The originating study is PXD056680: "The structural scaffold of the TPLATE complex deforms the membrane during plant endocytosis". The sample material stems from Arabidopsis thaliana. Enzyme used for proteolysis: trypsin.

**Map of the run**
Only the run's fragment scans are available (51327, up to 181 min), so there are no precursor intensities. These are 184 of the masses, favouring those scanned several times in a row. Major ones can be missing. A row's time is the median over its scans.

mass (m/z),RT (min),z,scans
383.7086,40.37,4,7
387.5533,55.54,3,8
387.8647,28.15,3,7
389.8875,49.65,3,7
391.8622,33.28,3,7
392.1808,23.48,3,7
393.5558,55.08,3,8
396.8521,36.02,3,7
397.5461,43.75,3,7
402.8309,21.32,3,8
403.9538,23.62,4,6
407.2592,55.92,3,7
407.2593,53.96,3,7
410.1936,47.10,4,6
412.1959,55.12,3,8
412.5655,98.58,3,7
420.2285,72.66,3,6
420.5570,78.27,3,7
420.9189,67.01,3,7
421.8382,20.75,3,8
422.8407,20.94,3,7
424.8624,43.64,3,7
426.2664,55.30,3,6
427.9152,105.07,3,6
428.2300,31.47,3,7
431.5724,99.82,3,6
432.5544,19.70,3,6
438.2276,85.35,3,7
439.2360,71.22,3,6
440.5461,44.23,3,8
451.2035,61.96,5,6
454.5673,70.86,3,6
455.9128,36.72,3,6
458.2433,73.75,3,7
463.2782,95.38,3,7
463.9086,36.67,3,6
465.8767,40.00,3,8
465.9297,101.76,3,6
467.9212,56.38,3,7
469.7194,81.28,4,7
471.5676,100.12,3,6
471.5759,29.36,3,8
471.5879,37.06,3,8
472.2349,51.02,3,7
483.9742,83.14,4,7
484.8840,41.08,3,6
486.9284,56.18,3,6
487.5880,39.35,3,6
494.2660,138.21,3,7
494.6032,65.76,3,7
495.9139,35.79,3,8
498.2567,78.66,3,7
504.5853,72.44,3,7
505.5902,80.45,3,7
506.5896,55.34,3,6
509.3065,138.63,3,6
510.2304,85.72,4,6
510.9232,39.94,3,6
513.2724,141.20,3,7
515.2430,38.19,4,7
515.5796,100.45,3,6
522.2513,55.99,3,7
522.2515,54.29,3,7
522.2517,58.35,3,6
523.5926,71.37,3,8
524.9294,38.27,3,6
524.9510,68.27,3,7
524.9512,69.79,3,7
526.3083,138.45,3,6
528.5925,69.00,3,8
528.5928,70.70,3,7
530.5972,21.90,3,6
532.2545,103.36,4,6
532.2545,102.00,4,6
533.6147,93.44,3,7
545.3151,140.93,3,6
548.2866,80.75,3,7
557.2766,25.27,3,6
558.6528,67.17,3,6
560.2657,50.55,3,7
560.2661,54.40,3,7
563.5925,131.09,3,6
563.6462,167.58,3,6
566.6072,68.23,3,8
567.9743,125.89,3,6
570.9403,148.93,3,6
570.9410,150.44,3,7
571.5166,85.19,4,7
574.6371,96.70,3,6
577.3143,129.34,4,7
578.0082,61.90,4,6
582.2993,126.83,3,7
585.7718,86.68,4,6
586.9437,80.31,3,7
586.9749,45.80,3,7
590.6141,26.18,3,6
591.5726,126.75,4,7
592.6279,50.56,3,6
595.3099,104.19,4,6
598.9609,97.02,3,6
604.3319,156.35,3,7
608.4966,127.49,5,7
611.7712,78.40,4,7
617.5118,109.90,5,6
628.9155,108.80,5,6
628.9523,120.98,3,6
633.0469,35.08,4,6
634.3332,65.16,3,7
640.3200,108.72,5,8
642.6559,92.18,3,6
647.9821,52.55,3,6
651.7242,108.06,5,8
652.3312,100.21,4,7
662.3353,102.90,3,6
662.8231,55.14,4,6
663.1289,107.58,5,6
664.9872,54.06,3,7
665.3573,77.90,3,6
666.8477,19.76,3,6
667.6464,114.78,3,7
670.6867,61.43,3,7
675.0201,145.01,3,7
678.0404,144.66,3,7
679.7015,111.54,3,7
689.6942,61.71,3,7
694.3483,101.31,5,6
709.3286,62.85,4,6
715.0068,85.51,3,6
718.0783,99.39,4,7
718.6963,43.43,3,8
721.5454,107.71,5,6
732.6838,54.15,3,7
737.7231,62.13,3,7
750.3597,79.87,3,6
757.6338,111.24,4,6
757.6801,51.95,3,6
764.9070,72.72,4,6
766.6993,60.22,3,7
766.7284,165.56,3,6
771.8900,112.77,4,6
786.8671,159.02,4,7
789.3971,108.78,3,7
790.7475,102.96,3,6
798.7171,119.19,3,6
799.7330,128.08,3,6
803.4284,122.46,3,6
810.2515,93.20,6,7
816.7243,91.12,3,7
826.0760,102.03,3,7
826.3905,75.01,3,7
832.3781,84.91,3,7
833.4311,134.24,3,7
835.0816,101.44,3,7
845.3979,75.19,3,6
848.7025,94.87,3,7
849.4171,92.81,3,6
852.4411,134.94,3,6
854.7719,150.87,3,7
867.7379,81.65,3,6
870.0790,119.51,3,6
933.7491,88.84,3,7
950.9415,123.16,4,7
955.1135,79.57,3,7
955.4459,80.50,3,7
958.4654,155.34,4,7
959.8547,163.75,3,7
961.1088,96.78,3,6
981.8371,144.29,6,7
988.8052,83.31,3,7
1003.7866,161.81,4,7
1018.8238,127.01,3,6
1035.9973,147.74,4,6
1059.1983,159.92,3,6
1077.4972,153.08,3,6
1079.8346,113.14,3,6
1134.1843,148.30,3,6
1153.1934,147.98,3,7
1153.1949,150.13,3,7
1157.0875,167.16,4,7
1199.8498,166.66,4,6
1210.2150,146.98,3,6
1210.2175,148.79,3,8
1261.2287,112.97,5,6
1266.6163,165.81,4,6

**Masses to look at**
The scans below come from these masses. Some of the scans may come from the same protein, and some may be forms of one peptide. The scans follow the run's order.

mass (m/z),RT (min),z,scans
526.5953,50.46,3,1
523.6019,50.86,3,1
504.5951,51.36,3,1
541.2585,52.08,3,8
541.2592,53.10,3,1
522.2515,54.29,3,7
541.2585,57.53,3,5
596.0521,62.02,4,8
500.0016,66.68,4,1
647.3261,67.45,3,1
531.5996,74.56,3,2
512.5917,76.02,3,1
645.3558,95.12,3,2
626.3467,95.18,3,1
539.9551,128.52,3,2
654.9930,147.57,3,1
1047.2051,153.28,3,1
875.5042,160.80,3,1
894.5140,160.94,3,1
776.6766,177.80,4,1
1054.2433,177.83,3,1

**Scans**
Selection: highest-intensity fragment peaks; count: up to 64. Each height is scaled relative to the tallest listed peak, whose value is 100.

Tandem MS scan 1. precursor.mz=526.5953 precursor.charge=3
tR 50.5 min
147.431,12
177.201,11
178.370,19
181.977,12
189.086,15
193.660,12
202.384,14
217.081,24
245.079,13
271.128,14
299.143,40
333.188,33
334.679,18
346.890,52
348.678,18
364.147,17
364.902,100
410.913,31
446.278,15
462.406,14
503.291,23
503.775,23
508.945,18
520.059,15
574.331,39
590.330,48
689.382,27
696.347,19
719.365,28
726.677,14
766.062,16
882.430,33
Assigned peaks:
| m/z | ion |
|---|---|
| 333.19 | y3 +GTR |
| 446.28 | y4 +L |
| 503.29 | y5 +G |
| 590.33 | y6 +S |
| 719.37 | y7 +E |
| 882.43 | y8 +Y |
| 299.14 | b5^2+ |
| 696.35 | b6 +V |
| 348.68 | b6^2+ |
Best candidate: PSFHQVYESGLGTR (confident)

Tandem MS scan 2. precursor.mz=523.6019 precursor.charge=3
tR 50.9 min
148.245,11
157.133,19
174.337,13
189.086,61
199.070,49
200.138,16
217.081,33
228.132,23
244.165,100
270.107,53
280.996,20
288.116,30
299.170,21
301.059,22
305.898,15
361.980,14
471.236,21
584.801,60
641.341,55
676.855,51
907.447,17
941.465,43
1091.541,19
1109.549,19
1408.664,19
Assigned peaks:
| m/z | ion |
|---|---|
| 244.17 | y2 +PK |
| 941.47 | y8 |
| 471.24 | y8^2+ |
| 584.80 | y10^2+ +NI |
| 641.34 | y11^2+ +L |
| 676.86 | y12^2+ +A |
| 217.08 | b2 +DT |
| 288.12 | b3 +A |
| 199.07 | b2-18 |
| 270.11 | b3-18 |
| 189.09 | a2 |
| 200.14 | LN-28 internal |
| 228.13 | LN internal |
| 299.17 | ALN internal |
Best candidate: DTALNISTH[Carbamidomethyl]DSIPK (unlikely)

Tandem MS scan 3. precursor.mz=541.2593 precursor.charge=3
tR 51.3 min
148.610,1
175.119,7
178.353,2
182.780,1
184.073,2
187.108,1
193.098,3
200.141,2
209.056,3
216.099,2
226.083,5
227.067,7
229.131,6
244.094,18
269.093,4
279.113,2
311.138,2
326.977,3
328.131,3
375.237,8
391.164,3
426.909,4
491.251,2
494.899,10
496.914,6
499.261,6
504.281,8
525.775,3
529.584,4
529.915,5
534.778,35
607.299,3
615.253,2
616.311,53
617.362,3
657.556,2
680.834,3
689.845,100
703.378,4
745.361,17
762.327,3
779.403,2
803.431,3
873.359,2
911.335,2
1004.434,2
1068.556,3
Assigned peaks:
| m/z | ion |
|---|---|
| 175.12 | y1 +R |
| 375.24 | y3 +SI |
| 504.28 | y4 +E |
| 617.36 | y5 +I |
| 803.43 | y6 +E[Carbamidomethyl] |
| 499.26 | y8^2+ +HG |
| 1068.56 | y9 +A |
| 534.78 | y9^2+ |
| 616.31 | y10^2+ +Y |
| 689.85 | y11^2+ +F |
| 244.09 | b2 +DQ |
| 391.16 | b3 +F |
| 762.33 | b6 +YAH |
| 525.78 | y9-18^2+ |
| 607.30 | y10-18^2+ |
| 680.83 | y11-18^2+ |
| 745.36 | y12-17^2+ |
| 226.08 | b2-18 |
| 227.07 | b2-17 |
| 216.10 | a2 |
| 311.14 | FY internal |
Best candidate: DQFYAHGE[Carbamidomethyl]IESIR (possible) / DQFYAH[Carbamidomethyl]GEIESIR (unlikely)
Same sequence; the site is what is uncertain.

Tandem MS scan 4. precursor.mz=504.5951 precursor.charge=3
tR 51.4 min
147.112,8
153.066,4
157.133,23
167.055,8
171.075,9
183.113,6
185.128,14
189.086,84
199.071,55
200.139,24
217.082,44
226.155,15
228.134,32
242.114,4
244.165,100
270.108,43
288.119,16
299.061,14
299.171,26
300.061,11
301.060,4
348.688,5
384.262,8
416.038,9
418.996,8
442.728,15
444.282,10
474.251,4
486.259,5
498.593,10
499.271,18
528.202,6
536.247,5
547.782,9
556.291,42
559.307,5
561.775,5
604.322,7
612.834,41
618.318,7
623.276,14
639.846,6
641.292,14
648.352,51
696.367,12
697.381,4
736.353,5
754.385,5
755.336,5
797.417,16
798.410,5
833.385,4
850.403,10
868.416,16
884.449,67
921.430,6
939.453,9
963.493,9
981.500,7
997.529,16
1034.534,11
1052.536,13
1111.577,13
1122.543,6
Assigned peaks:
| m/z | ion |
|---|---|
| 147.11 | y1 +K |
| 244.17 | y2 +P |
| 444.28 | y4 +SI |
| 559.31 | y5 +D |
| 696.37 | y6 +H |
| 348.69 | y6^2+ |
| 797.42 | y7 +T |
| 884.45 | y8 +S |
| 442.73 | y8^2+ |
| 997.53 | y9 +I |
| 499.27 | y9^2+ |
| 1111.58 | y10 +N |
| 556.29 | y10^2+ |
| 612.83 | y11^2+ +L |
| 648.35 | y12^2+ +A |
| 217.08 | b2 +DT |
| 288.12 | b3 +A |
| 226.16 | y2-18 |
| 547.78 | y10-17^2+ |
| 604.32 | y11-17^2+ |
| 639.85 | y12-17^2+ |
| 199.07 | b2-18 |
| 270.11 | b3-18 |
| 189.09 | a2 |
| 498.59 | prec-18^3+ |
| 157.13 | AL-28 internal |
| 185.13 | AL internal |
| 200.14 | LN-28 internal |
| 228.13 | LN internal |
| 299.17 | ALN internal |
Best candidate: DTALNISTHDSIPK (confident)

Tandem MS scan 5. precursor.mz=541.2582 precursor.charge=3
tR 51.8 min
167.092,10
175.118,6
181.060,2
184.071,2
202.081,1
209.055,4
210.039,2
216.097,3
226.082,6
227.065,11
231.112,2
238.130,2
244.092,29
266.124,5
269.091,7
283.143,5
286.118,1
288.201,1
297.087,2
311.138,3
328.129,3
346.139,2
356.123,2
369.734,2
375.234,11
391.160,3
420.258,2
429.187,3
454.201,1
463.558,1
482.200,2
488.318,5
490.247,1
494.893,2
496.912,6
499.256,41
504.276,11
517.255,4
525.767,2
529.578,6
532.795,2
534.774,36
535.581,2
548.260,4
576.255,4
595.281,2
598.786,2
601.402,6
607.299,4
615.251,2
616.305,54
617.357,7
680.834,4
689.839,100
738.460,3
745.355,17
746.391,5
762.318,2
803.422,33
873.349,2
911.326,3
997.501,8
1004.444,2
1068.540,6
Assigned peaks:
| m/z | ion |
|---|---|
| 175.12 | y1 +R |
| 288.20 | y2 +I |
| 375.23 | y3 +S |
| 504.28 | y4 +E |
| 617.36 | y5 +I |
| 803.42 | y7 +GE |
| 997.50 | y8 +H[Carbamidomethyl] |
| 499.26 | y8^2+ |
| 1068.54 | y9 +A |
| 534.77 | y9^2+ |
| 616.31 | y10^2+ +Y |
| 689.84 | y11^2+ +F |
| 244.09 | b2 +DQ |
| 391.16 | b3 +F |
| 490.25 | y8-18^2+ |
| 525.77 | y9-18^2+ |
| 607.30 | y10-18^2+ |
| 680.83 | y11-18^2+ |
| 745.36 | y12-17^2+ |
| 226.08 | b2-18 |
| 227.07 | b2-17 |
| 216.10 | a2 |
| 535.58 | prec-17^3+ |
| 238.13 | AH[Carbamidomethyl]-28 internal |
| 266.12 | AH[Carbamidomethyl] internal |
| 283.14 | FY-28 internal |
| 311.14 | FY internal |
| 429.19 | YAH[Carbamidomethyl] internal |
| 576.26 | FYAH[Carbamidomethyl] internal |
Best candidate: DQFYAH[Carbamidomethyl]GEIESIR (likely)

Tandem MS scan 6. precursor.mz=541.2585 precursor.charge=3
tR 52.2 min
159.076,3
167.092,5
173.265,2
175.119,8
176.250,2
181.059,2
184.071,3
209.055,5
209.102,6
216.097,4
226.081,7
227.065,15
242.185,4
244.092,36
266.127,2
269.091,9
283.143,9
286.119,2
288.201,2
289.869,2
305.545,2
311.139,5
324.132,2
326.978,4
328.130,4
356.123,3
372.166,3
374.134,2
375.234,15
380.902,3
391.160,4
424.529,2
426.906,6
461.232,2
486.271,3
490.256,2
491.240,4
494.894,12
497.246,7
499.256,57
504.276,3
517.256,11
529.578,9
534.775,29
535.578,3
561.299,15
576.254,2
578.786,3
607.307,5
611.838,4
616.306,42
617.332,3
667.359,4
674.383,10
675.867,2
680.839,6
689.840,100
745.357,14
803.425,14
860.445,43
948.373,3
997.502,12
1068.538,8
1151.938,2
Assigned peaks:
| m/z | ion |
|---|---|
| 175.12 | y1 +R |
| 288.20 | y2 +I |
| 375.23 | y3 +S |
| 561.30 | y4 +E[Carbamidomethyl] |
| 674.38 | y5 +I |
| 803.43 | y6 +E |
| 860.45 | y7 +G |
| 997.50 | y8 +H |
| 499.26 | y8^2+ |
| 1068.54 | y9 +A |
| 534.78 | y9^2+ |
| 616.31 | y10^2+ +Y |
| 689.84 | y11^2+ +F |
| 244.09 | b2 +DQ |
| 391.16 | b3 +F |
| 948.37 | b8 |
| 490.26 | y8-18^2+ |
| 680.84 | y11-18^2+ |
| 745.36 | y12-17^2+ |
| 226.08 | b2-18 |
| 227.07 | b2-17 |
| 374.13 | b3-17 |
| 216.10 | a2 |
| 535.58 | prec-17^3+ |
| 209.10 | AH internal |
| 283.14 | FY-28 internal |
| 311.14 | FY internal |
| 324.13 | HGE internal |
| 372.17 | YAH internal |
Best candidate: DQFYAHGEIE[Carbamidomethyl]SIR (likely)

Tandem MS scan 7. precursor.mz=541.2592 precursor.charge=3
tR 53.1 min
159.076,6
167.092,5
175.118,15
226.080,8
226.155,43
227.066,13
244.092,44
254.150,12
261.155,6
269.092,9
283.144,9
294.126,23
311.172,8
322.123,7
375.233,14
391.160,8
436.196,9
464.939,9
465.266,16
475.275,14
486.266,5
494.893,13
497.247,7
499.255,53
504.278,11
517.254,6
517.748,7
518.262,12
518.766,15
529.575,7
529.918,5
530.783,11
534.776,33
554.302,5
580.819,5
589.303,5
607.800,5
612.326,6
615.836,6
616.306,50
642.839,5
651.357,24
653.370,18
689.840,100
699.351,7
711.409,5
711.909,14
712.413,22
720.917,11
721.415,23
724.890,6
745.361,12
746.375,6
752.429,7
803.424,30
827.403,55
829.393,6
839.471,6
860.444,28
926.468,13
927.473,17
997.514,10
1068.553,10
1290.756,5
Assigned peaks:
| m/z | ion |
|---|---|
| 175.12 | y1 +R |
| 375.23 | y3 +SI |
| 504.28 | y4 +E |
| 803.42 | y6 +E[Carbamidomethyl]I |
| 860.44 | y7 +G |
| 997.51 | y8 +H |
| 499.26 | y8^2+ |
| 534.78 | y9^2+ +A |
| 616.31 | y10^2+ +Y |
| 689.84 | y11^2+ +F |
| 244.09 | b2 +DQ |
| 391.16 | b3 +F |
| 486.27 | y4-18 |
| 745.36 | y12-17^2+ |
| 226.08 | b2-18 |
| 227.07 | b2-17 |
Best candidate: DQFYAHGE[Carbamidomethyl]IESIR (possible) / DQFYAH[Carbamidomethyl]GEIESIR (unlikely)
Same sequence; the site is what is uncertain.

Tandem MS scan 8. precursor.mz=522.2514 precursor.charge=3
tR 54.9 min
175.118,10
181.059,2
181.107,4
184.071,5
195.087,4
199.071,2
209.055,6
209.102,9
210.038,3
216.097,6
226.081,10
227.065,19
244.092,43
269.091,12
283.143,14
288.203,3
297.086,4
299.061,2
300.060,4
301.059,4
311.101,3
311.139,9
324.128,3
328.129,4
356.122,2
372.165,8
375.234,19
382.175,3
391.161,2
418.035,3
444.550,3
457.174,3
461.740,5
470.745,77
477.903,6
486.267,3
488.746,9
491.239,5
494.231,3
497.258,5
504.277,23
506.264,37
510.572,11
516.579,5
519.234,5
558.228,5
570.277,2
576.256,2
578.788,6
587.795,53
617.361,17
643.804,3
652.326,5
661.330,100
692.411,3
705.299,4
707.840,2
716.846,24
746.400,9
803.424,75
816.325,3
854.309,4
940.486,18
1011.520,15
Assigned peaks:
| m/z | ion |
|---|---|
| 175.12 | y1 +R |
| 288.20 | y2 +I |
| 375.23 | y3 +S |
| 504.28 | y4 +E |
| 617.36 | y5 +I |
| 746.40 | y6 +E |
| 803.42 | y7 +G |
| 940.49 | y8 +H |
| 470.75 | y8^2+ |
| 1011.52 | y9 +A |
| 506.26 | y9^2+ |
| 587.80 | y10^2+ +Y |
| 661.33 | y11^2+ +F |
| 244.09 | b2 +DQ |
| 391.16 | b3 +F |
| 486.27 | y4-18 |
| 461.74 | y8-18^2+ |
| 497.26 | y9-18^2+ |
| 578.79 | y10-18^2+ |
| 652.33 | y11-18^2+ |
| 716.85 | y12-17^2+ |
| 226.08 | b2-18 |
| 227.07 | b2-17 |
| 216.10 | a2 |
| 516.58 | prec-17^3+ |
| 181.11 | AH-28 internal |
| 195.09 | HG internal |
| 209.10 | AH internal |
| 283.14 | FY-28 internal |
| 311.14 | FY internal |
| 324.13 | HGE internal |
| 372.17 | YAH internal |
| 382.18 | FYA internal |
| 519.23 | FYAH internal |
Best candidate: DQFYAHGEIESIR (confident)

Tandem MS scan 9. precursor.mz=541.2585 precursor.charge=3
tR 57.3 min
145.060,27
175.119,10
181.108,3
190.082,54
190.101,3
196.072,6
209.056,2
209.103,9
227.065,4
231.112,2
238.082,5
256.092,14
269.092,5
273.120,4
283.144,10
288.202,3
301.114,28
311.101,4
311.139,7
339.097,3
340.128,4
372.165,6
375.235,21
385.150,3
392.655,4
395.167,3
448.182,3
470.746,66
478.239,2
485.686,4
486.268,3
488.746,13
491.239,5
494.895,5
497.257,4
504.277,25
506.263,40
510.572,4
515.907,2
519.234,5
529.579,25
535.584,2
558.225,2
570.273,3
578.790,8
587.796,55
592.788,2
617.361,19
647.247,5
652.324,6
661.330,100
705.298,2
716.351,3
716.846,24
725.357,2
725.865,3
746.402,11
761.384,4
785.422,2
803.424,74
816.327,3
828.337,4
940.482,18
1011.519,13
Compared with scan 8, the neutral mass is about 57.02 Da heavier. Recurring here: scan 8's y6, y7, y8, y8^2+, y9, y9^2+, y10^2+ and y11^2+. Shifted by that mass: scan 8's b2 to 301.11, b3 to 448.18.
Assigned peaks:
| m/z | ion |
|---|---|
| 175.12 | y1 +R |
| 288.20 | y2 +I |
| 375.24 | y3 +S |
| 504.28 | y4 +E |
| 617.36 | y5 +I |
| 746.40 | y6 +E |
| 803.42 | y7 +G |
| 940.48 | y8 +H |
| 470.75 | y8^2+ |
| 1011.52 | y9 +A |
| 506.26 | y9^2+ |
| 587.80 | y10^2+ +Y |
| 661.33 | y11^2+ +F |
| 725.36 | y12^2+ +Q |
| 301.11 | b2 +[Carbamidomethyl]-DQ |
| 448.18 | b3 +F |
| 486.27 | y4-18 |
| 497.26 | y9-18^2+ |
| 578.79 | y10-18^2+ |
| 652.32 | y11-18^2+ |
| 716.35 | y12-18^2+ |
| 716.85 | y12-17^2+ |
| 145.06 | a1 |
| 273.12 | a2 |
| 535.58 | prec-17^3+ |
| 181.11 | AH-28 internal |
| 209.10 | AH internal |
| 283.14 | FY-28 internal |
| 311.14 | FY internal |
| 372.17 | YAH internal |
| 395.17 | AHGE internal |
| 519.23 | FYAH internal |
| 725.87 | y12^2+ isotope |
Best candidate: [Carbamidomethyl]-DQFYAHGEIESIR (possible) / D[Carbamidomethyl]QFYAHGEIESIR (unlikely)
Same sequence; the site is what is uncertain.

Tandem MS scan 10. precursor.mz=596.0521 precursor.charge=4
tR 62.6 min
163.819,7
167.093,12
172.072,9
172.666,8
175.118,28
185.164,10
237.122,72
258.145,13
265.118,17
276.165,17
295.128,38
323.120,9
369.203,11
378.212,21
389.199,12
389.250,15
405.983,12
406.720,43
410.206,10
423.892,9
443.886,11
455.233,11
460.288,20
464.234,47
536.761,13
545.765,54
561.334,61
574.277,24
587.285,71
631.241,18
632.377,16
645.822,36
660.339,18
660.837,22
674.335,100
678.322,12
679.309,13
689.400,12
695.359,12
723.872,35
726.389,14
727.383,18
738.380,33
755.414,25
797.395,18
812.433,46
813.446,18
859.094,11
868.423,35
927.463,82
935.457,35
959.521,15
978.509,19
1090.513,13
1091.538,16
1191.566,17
Assigned peaks: none
Best candidate: unidentified

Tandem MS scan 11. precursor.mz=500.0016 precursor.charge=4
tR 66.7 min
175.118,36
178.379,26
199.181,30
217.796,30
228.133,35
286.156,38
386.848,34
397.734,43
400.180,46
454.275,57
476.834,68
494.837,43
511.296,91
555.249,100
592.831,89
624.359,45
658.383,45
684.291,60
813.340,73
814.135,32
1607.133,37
Assigned peaks:
| m/z | ion |
|---|---|
| 175.12 | y1 +R |
| 624.36 | y5 |
| 397.73 | y7^2+ +AV |
| 454.28 | y8^2+ +L |
| 511.30 | y9^2+ +N |
| 592.83 | y10^2+ +Y |
| 555.25 | b5 |
| 684.29 | b6 +E |
| 813.34 | b7 +E |
| 228.13 | NL internal |
Best candidate: REPGDEEYNLAVH[Carbamidomethyl]AALR (likely)

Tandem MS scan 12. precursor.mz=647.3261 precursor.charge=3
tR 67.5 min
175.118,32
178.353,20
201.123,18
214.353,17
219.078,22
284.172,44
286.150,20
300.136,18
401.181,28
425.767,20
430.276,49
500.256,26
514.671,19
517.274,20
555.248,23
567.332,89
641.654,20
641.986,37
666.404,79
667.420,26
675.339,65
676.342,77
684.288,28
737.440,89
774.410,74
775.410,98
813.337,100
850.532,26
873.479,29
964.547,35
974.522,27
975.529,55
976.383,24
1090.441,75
Assigned peaks:
| m/z | ion |
|---|---|
| 175.12 | y1 +R |
| 430.28 | y4 +AAL |
| 567.33 | y5 +H |
| 284.17 | y5^2+ |
| 666.40 | y6 +V |
| 737.44 | y7 +A |
| 850.53 | y8 +L |
| 425.77 | y8^2+ |
| 286.15 | b2 +RE |
| 555.25 | b5 +PGD |
| 684.29 | b6 +E |
| 813.34 | b7 +E |
| 976.38 | b8 +Y |
| 1090.44 | b9 +N |
| 641.65 | prec-17^3+ |
| 641.99 | prec-17^3+ isotope |
Best candidate: REPGDEEYNLAVHAALR (confident)

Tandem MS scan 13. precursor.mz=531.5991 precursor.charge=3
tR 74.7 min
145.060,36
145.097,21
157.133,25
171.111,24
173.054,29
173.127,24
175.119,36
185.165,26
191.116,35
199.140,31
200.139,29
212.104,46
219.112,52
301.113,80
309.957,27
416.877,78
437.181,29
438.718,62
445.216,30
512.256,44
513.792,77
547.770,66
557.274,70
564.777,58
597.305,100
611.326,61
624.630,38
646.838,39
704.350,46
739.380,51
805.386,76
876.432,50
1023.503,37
Assigned peaks:
| m/z | ion |
|---|---|
| 175.12 | y1 +R |
| 557.27 | y4 +TSH[Carbamidomethyl] |
| 704.35 | y5 +F |
| 805.39 | y6 +T |
| 876.43 | y7 +A |
| 438.72 | y7^2+ |
| 1023.50 | y8 +F |
| 512.26 | y8^2+ |
| 547.77 | y9^2+ +A |
| 597.31 | y10^2+ +V |
| 646.84 | y11^2+ +V |
| 173.05 | b2 +GD |
| 301.11 | b3 +Q |
| 145.06 | a2 |
| 171.11 | VA internal |
| 191.12 | AF-28 internal |
| 219.11 | AF internal |
Best candidate: GDQVVAFATFTSH[Carbamidomethyl]R (likely)

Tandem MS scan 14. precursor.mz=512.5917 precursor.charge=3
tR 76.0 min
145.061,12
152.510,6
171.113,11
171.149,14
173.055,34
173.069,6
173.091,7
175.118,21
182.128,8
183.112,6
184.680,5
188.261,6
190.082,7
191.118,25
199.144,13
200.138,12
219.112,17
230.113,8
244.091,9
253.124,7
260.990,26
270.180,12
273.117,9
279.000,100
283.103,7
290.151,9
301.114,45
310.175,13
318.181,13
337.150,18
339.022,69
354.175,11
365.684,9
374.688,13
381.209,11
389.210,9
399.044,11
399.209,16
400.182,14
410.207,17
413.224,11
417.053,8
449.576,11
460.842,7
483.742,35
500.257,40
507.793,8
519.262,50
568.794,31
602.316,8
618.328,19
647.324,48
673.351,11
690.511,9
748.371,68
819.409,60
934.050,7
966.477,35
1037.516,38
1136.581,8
Assigned peaks:
| m/z | ion |
|---|---|
| 175.12 | y1 +R |
| 399.21 | y3 +SH |
| 500.26 | y4 +T |
| 647.32 | y5 +F |
| 748.37 | y6 +T |
| 374.69 | y6^2+ |
| 819.41 | y7 +A |
| 410.21 | y7^2+ |
| 966.48 | y8 +F |
| 483.74 | y8^2+ |
| 1037.52 | y9 +A |
| 519.26 | y9^2+ |
| 1136.58 | y10 +V |
| 568.79 | y10^2+ |
| 618.33 | y11^2+ +V |
| 173.06 | b2 +GD |
| 301.11 | b3 +Q |
| 400.18 | b4 +V |
| 365.68 | y6-18^2+ |
| 673.35 | y12-18^2+ |
| 283.10 | b3-18 |
| 145.06 | a2 |
| 273.12 | a3 |
| 171.11 | VA internal |
| 171.15 | VV-28 internal |
| 173.09 | AT internal |
| 191.12 | AF-28 internal |
| 199.14 | VV internal |
| 219.11 | AF internal |
| 244.09 | DQ internal |
| 270.18 | VVA internal |
| 290.15 | AFA internal |
| 318.18 | VAF internal |
Best candidate: GDQVVAFATFTSHR (confident)

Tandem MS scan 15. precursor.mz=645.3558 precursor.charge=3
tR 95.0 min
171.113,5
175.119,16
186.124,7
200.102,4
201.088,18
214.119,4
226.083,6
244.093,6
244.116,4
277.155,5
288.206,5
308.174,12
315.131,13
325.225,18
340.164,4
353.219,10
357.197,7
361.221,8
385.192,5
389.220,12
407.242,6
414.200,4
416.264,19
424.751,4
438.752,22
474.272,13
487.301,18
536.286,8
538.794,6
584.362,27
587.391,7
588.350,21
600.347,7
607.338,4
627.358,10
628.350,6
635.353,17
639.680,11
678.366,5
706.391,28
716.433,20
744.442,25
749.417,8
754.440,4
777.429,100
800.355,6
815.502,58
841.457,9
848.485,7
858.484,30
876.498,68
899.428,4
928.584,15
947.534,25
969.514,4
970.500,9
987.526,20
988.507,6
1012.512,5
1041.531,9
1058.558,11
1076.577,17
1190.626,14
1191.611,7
Assigned peaks:
| m/z | ion |
|---|---|
| 175.12 | y1 +R |
| 288.21 | y2 +L |
| 416.26 | y4 +GA |
| 487.30 | y5 +A |
| 588.35 | y6 +T |
| 744.44 | y8 +VG |
| 858.48 | y9 +N |
| 987.53 | y10 +E |
| 1058.56 | y11 +A |
| 171.11 | b1 +[Carbamidomethyl]-L |
| 308.17 | b2 +H |
| 407.24 | b3 +V |
| 536.29 | b4 +E |
| 635.35 | b5 +V |
| 706.39 | b6 +A |
| 777.43 | b7 +A |
| 389.22 | b7^2+ |
| 876.50 | b8 +V |
| 438.75 | b8^2+ |
| 947.53 | b9 +A |
| 474.27 | b9^2+ |
| 1076.58 | b10 +E |
| 538.79 | b10^2+ |
| 1190.63 | b11 +N |
| 627.36 | y7-18 |
| 628.35 | y7-17 |
| 841.46 | y9-17 |
| 969.51 | y10-18 |
| 970.50 | y10-17 |
| 1041.53 | y11-17 |
| 639.68 | prec-17^3+ |
| 186.12 | NV-28 internal |
| 200.10 | AGA internal |
| 201.09 | AE internal |
| 214.12 | NV internal |
| 226.08 | EN-18 internal |
| 244.09 | EN internal |
| 315.13 | AEN internal |
| 414.20 | VAEN internal |
Best candidate: [Carbamidomethyl]-LHVEVAAVAENVGTAGALR (possible) / LH[Carbamidomethyl]VEVAAVAENVGTAGALR (unlikely)
Same sequence; the site is what is uncertain.

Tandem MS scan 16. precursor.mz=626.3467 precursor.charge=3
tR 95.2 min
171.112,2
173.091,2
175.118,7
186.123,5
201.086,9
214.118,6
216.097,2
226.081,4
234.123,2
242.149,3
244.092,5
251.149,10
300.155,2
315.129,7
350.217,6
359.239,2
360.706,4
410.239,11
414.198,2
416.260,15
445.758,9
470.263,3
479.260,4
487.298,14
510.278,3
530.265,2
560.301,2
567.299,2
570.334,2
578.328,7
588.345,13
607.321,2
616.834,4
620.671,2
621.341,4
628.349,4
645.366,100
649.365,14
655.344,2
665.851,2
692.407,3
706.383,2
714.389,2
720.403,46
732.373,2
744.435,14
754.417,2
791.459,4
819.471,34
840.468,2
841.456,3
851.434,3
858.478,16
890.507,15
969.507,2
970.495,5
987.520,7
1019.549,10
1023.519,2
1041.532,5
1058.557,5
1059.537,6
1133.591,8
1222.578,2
Assigned peaks:
| m/z | ion |
|---|---|
| 175.12 | y1 +R |
| 359.24 | y3 +AL |
| 416.26 | y4 +G |
| 487.30 | y5 +A |
| 588.35 | y6 +T |
| 645.37 | y7 +G |
| 744.44 | y8 +V |
| 858.48 | y9 +N |
| 987.52 | y10 +E |
| 1058.56 | y11 +A |
| 251.15 | b2 +LH |
| 350.22 | b3 +V |
| 479.26 | b4 +E |
| 578.33 | b5 +V |
| 649.37 | b6 +A |
| 720.40 | b7 +A |
| 360.71 | b7^2+ |
| 819.47 | b8 +V |
| 410.24 | b8^2+ |
| 890.51 | b9 +A |
| 445.76 | b9^2+ |
| 1019.55 | b10 +E |
| 510.28 | b10^2+ |
| 1133.59 | b11 +N |
| 567.30 | b11^2+ |
| 616.83 | b12^2+ +V |
| 570.33 | y6-18 |
| 840.47 | y9-18 |
| 841.46 | y9-17 |
| 969.51 | y10-18 |
| 970.50 | y10-17 |
| 1041.53 | y11-17 |
| 692.41 | a7 |
| 620.67 | prec-17^3+ |
| 171.11 | VA internal |
| 173.09 | TA internal |
| 186.12 | NV-28 internal |
| 201.09 | AE internal |
| 214.12 | NV internal |
| 216.10 | EN-28 internal |
| 226.08 | EN-18 internal |
| 242.15 | VAA internal |
| 244.09 | EN internal |
| 300.16 | EVA internal |
| 315.13 | AEN internal |
| 414.20 | VAEN internal |
Best candidate: LHVEVAAVAENVGTAGALR (confident)

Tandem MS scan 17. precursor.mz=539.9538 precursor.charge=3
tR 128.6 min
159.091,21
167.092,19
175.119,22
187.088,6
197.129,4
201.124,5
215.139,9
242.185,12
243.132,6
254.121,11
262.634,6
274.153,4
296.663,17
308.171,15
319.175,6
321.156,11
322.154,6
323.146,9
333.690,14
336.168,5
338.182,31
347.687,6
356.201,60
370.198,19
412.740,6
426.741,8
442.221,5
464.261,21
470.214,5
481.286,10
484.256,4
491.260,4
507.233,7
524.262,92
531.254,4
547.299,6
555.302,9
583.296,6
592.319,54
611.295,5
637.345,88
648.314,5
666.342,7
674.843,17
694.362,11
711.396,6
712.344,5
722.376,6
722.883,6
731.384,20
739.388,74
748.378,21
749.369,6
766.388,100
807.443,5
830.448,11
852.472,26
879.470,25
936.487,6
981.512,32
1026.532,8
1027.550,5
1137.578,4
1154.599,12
Assigned peaks: none
Best candidate: unidentified

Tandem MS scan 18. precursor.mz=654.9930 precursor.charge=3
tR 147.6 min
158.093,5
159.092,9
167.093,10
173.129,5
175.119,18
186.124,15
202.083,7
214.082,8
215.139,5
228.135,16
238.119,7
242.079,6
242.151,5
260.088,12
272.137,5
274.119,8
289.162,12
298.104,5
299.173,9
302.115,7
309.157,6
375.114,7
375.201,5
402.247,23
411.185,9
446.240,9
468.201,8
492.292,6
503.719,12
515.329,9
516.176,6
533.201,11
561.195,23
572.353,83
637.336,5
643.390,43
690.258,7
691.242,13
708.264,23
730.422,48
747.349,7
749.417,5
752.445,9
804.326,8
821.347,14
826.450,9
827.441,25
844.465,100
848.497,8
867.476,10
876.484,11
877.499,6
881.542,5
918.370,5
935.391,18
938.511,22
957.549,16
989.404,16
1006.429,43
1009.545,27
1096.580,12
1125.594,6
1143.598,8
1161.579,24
Assigned peaks:
| m/z | ion |
|---|---|
| 175.12 | y1 +R |
| 289.16 | y2 +N |
| 402.25 | y3 +L |
| 515.33 | y4 +L |
| 572.35 | y5 +G |
| 643.39 | y6 +A |
| 730.42 | y7 +S |
| 844.47 | y8 +N |
| 957.55 | y9 +L |
| 260.09 | b2 +SD[Carbamidomethyl] |
| 375.11 | b3 +D |
| 561.20 | b4 +W |
| 708.26 | b5 +F |
| 821.35 | b6 +L |
| 935.39 | b7 +N |
| 1006.43 | b8 +A |
| 158.09 | y1-17 |
| 272.14 | y2-17 |
| 826.45 | y8-18 |
| 827.44 | y8-17 |
| 1125.59 | y11-17 |
| 242.08 | b2-18 |
| 690.26 | b5-18 |
| 918.37 | b7-17 |
| 989.40 | b8-17 |
| 533.20 | a4 |
| 202.08 | NS internal |
| 228.14 | LN internal |
| 242.15 | AGL internal |
| 274.12 | DW-28 internal |
| 299.17 | LNA internal |
| 302.12 | DW internal |
| 375.20 | FLN internal |
| 446.24 | FLNA internal |
| 159.09 | Imm-W |
Best candidate: SD[Carbamidomethyl]DWFLNALNSAGLLNR (possible) / [Carbamidomethyl]-SDDWFLNALNSAGLLNR (unlikely)
Same sequence; the site is what is uncertain.

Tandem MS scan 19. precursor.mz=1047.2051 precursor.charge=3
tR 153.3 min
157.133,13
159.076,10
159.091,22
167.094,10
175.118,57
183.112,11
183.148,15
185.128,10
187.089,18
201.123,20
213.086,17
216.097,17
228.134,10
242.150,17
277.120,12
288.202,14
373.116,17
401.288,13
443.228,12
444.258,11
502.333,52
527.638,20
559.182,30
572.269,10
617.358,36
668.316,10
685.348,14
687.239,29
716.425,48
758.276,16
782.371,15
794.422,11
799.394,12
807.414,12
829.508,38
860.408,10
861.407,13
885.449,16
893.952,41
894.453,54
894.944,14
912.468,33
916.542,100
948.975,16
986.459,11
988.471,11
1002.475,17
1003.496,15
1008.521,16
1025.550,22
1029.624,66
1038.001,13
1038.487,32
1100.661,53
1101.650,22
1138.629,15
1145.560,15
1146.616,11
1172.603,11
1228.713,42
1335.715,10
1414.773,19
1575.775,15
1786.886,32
Assigned peaks:
| m/z | ion |
|---|---|
| 175.12 | y1 +R |
| 288.20 | y2 +I |
| 401.29 | y3 +L |
| 502.33 | y4 +T |
| 617.36 | y5 +D |
| 716.43 | y6 +V |
| 829.51 | y7 +L |
| 916.54 | y8 +S |
| 1029.62 | y9 +L |
| 1100.66 | y10 +A |
| 1228.71 | y11 +Q |
| 1414.77 | y13 +GE |
| 1786.89 | y16 +PDC[Carbamidomethyl] |
| 893.95 | y16^2+ |
| 185.13 | b2 +AI |
| 242.15 | b3 +G |
| 685.35 | b7 |
| 799.39 | b8 +N |
| 912.47 | b9 +L |
| 1025.55 | b10 +L |
| 1138.63 | b11 +L |
| 885.45 | y16-17^2+ |
| 948.98 | y17-18^2+ |
| 668.32 | b7-17 |
| 782.37 | b8-17 |
| 894.45 | b9-18 |
| 1008.52 | b10-17 |
| 1335.72 | b13-18 |
| 157.13 | a2 |
| 183.11 | LS-18 internal |
| 201.12 | LS internal |
| 213.09 | PD internal |
| 216.10 | NT internal |
| 228.13 | NL internal |
| 373.12 | PDC[Carbamidomethyl] internal |
| 559.18 | PDC[Carbamidomethyl]GE internal |
| 687.24 | PDC[Carbamidomethyl]GEQ internal |
Best candidate: AIGVNTENLLLSQPDC[Carbamidomethyl]GEQALSLVDTLIR (probable)

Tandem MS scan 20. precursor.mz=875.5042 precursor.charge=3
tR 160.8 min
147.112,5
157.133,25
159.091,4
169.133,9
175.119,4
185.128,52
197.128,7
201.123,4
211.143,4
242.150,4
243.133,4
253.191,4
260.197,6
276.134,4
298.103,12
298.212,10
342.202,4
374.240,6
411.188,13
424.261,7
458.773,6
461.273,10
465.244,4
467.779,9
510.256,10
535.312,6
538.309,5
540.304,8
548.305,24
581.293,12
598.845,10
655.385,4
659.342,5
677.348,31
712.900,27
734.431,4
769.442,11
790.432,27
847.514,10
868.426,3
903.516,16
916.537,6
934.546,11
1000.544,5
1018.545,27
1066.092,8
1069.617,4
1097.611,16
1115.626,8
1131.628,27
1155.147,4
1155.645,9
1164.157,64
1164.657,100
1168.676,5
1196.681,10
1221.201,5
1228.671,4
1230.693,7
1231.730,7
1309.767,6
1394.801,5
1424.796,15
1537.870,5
Assigned peaks:
| m/z | ion |
|---|---|
| 147.11 | y1 +K |
| 260.20 | y2 +L |
| 374.24 | y3 +N |
| 461.27 | y4 +S |
| 548.31 | y5 +S |
| 677.35 | y6 +E |
| 790.43 | y7 +L |
| 903.52 | y8 +L |
| 1018.55 | y9 +D |
| 1131.63 | y10 +L |
| 1230.69 | y11 +V |
| 1066.09 | y19^2+ |
| 1115.63 | y20^2+ +V |
| 1164.16 | y21^2+ +P |
| 185.13 | b2 +AL |
| 298.21 | b3 +L |
| 659.34 | y6-18 |
| 1155.15 | y21-18^2+ |
| 1155.65 | y21-17^2+ |
| 157.13 | a2 |
| 169.13 | PV-28 internal |
| 197.13 | PV internal |
| 201.12 | LS internal |
| 211.14 | LP internal |
| 243.13 | LE internal |
| 342.20 | LDL internal |
| 538.31 | PVANR internal |
| 1164.66 | y21^2+ isotope |
Best candidate: ALLPVANRPVLSYVLDLLESSNLK (confident)

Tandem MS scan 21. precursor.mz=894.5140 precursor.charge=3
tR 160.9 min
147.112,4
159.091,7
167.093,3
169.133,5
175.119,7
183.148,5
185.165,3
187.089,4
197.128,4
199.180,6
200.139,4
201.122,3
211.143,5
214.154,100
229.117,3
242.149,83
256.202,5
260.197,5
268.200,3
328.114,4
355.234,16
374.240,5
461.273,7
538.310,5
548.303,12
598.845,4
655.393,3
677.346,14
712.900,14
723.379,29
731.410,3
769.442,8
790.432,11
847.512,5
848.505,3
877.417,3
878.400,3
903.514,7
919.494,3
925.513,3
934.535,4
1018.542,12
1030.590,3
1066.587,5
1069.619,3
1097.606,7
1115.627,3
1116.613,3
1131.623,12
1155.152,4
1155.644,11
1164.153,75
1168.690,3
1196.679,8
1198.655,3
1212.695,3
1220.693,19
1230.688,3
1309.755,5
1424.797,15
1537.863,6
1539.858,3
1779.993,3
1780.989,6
Against scan 20, this peptide measures about 57.03 Da heavier. The peaks in common include scan 20's y6, y7, y8, y9, y10, y11, y20^2+ and y21^2+. Shifted by that mass: scan 20's b3 to 355.23.
Assigned peaks:
| m/z | ion |
|---|---|
| 147.11 | y1 +K |
| 260.20 | y2 +L |
| 374.24 | y3 +N |
| 461.27 | y4 +S |
| 548.30 | y5 +S |
| 677.35 | y6 +E |
| 790.43 | y7 +L |
| 903.51 | y8 +L |
| 1018.54 | y9 +D |
| 1131.62 | y10 +L |
| 1230.69 | y11 +V |
| 1115.63 | y20^2+ |
| 1164.15 | y21^2+ +P |
| 1220.69 | y22^2+ +L |
| 242.15 | b2 +[Carbamidomethyl]-AL |
| 355.23 | b3 +L |
| 1155.15 | y21-18^2+ |
| 1155.64 | y21-17^2+ |
| 214.15 | a2 |
| 169.13 | PV-28 internal |
| 183.15 | LP-28 internal |
| 197.13 | PV internal |
| 201.12 | LS internal |
| 211.14 | LP internal |
| 229.12 | LD internal |
| 538.31 | PVANR internal |
Best candidate: [Carbamidomethyl]-ALLPVANRPVLSYVLDLLESSNLK (likely)

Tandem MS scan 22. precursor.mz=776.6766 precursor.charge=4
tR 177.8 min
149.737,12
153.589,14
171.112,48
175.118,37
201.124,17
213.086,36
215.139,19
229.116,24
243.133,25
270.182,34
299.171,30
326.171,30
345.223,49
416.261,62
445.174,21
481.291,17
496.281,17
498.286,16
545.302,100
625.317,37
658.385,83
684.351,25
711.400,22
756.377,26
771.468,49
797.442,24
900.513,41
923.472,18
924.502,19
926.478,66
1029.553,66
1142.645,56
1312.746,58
Assigned peaks:
| m/z | ion |
|---|---|
| 175.12 | y1 +R |
| 345.22 | y3 +GL |
| 416.26 | y4 +A |
| 545.30 | y5 +E |
| 658.39 | y6 +I |
| 771.47 | y7 +L |
| 900.51 | y8 +E |
| 1029.55 | y9 +E |
| 1142.65 | y10 +L |
| 1312.75 | y12 +GL |
| 171.11 | b2 +AV |
| 270.18 | b3 +V |
| 498.29 | b5 +LD |
| 684.35 | b7 +EG |
| 797.44 | b8 +L |
| 926.48 | b9 +E |
| 201.12 | LD-28 internal |
| 213.09 | PD internal |
| 215.14 | LE-28 internal |
| 229.12 | LD internal |
| 243.13 | LE internal |
| 299.17 | IQG internal |
| 326.17 | PDL internal |
| 625.32 | PDLIAD internal |
Best candidate: AVVLDEGLEPDLIADIQGLLEELIEAGLR (confident)

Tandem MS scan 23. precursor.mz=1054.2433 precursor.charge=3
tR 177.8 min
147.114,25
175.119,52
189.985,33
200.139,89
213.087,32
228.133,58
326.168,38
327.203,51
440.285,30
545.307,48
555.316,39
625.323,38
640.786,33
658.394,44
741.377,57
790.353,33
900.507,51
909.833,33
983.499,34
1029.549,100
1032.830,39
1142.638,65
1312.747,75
Assigned peaks:
| m/z | ion |
|---|---|
| 175.12 | y1 +R |
| 545.31 | y5 |
| 658.39 | y6 +I |
| 900.51 | y8 +EL |
| 1029.55 | y9 +E |
| 1142.64 | y10 +L |
| 1312.75 | y12 +GL |
| 228.13 | b2 +[Carbamidomethyl]-AV |
| 327.20 | b3 +V |
| 440.29 | b4 +L |
| 555.32 | b5 +D |
| 741.38 | b7 +EG |
| 983.50 | b9 +LE |
| 200.14 | a2 |
| 213.09 | PD internal |
| 326.17 | PDL internal |
| 625.32 | PDLIAD internal |
Best candidate: [Carbamidomethyl]-AVVLDEGLEPDLIADIQGLLEELIEAGLR (possible)

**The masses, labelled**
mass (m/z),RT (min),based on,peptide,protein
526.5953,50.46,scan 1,PSFHQVYESGLGTR,Translation initiation factor eIF2B subunit gamma (Q1G3F7)
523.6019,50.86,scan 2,DTALNISTH[Carbamidomethyl]DSIPK (only a guess),"At1g07360 (or a close relative), if the peptide is right"
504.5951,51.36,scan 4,DTALNISTHDSIPK,At1g07360 (or a close relative)
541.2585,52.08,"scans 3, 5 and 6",DQFYAHGEIE[Carbamidomethyl]SIR (uncertain),"At1g07360 (or a close relative), if the peptide is right"
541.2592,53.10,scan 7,DQFYAHGE[Carbamidomethyl]IESIR (uncertain),"At1g07360 (or a close relative), if the peptide is right"
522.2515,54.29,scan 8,DQFYAHGEIESIR,At1g07360 (or a close relative)
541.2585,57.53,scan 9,[Carbamidomethyl]-DQFYAHGEIESIR (site uncertain),At1g07360 (or a close relative)
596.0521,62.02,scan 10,no label,-
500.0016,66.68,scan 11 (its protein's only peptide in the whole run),REPGDEEYNLAVH[Carbamidomethyl]AALR (uncertain),"RING-type E3 ubiquitin transferase (A0A7G2EW26), if the peptide is right (rests on one peptide)"
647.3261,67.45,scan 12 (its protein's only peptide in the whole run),REPGDEEYNLAVHAALR,RING-type E3 ubiquitin transferase (A0A7G2EW26) (rests on one peptide)
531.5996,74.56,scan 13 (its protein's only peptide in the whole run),GDQVVAFATFTSH[Carbamidomethyl]R (uncertain),"RRM domain-containing protein (A0A178VAU9), if the peptide is right (rests on one peptide)"
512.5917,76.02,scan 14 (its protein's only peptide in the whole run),GDQVVAFATFTSHR,RRM domain-containing protein (A0A178VAU9) (rests on one peptide)
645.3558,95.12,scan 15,[Carbamidomethyl]-LHVEVAAVAENVGTAGALR (site uncertain),Translation initiation factor eIF2B subunit gamma (Q1G3F7)
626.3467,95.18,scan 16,LHVEVAAVAENVGTAGALR,Translation initiation factor eIF2B subunit gamma (Q1G3F7)
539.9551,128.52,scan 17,no label,-
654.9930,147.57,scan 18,SD[Carbamidomethyl]DWFLNALNSAGLLNR (only a guess),"PB1 domain-containing protein (A0A654EQW2), if the peptide is right"
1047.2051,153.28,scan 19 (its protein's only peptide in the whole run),AIGVNTENLLLSQPDC[Carbamidomethyl]GEQALSLVDTLIR,At2g19490 (rests on one peptide)
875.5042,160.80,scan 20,ALLPVANRPVLSYVLDLLESSNLK,Translation initiation factor eIF2B subunit gamma (Q1G3F7)
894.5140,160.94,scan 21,[Carbamidomethyl]-ALLPVANRPVLSYVLDLLESSNLK (uncertain),"Translation initiation factor eIF2B subunit gamma (Q1G3F7), if the peptide is right"
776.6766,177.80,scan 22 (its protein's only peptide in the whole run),AVVLDEGLEPDLIADIQGLLEELIEAGLR,NUP205 (rests on one peptide)
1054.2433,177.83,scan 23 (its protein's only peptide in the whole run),[Carbamidomethyl]-AVVLDEGLEPDLIADIQGLLEELIEAGLR (only a guess),"NUP205, if the peptide is right (rests on one peptide)"

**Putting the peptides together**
- Scans 1, 15, 16 and 20: 3 peptides of Translation initiation factor eIF2B subunit gamma (At5g19485, Q1G3F7). These scans cover residues 27-50, 77-95 and 286-299 of its 456 residues. Scan 21 may belong here too.
- Scans 4, 8 and 9: 2 peptides of Zinc finger CCCH domain-containing protein 4 (At1g07360, Q9LNV5). These scans cover residues 97-110 and 246-258 of its 481 residues. Each could also come from a close relative. Scans 2, 3, 5, 6 and 7 may belong here too.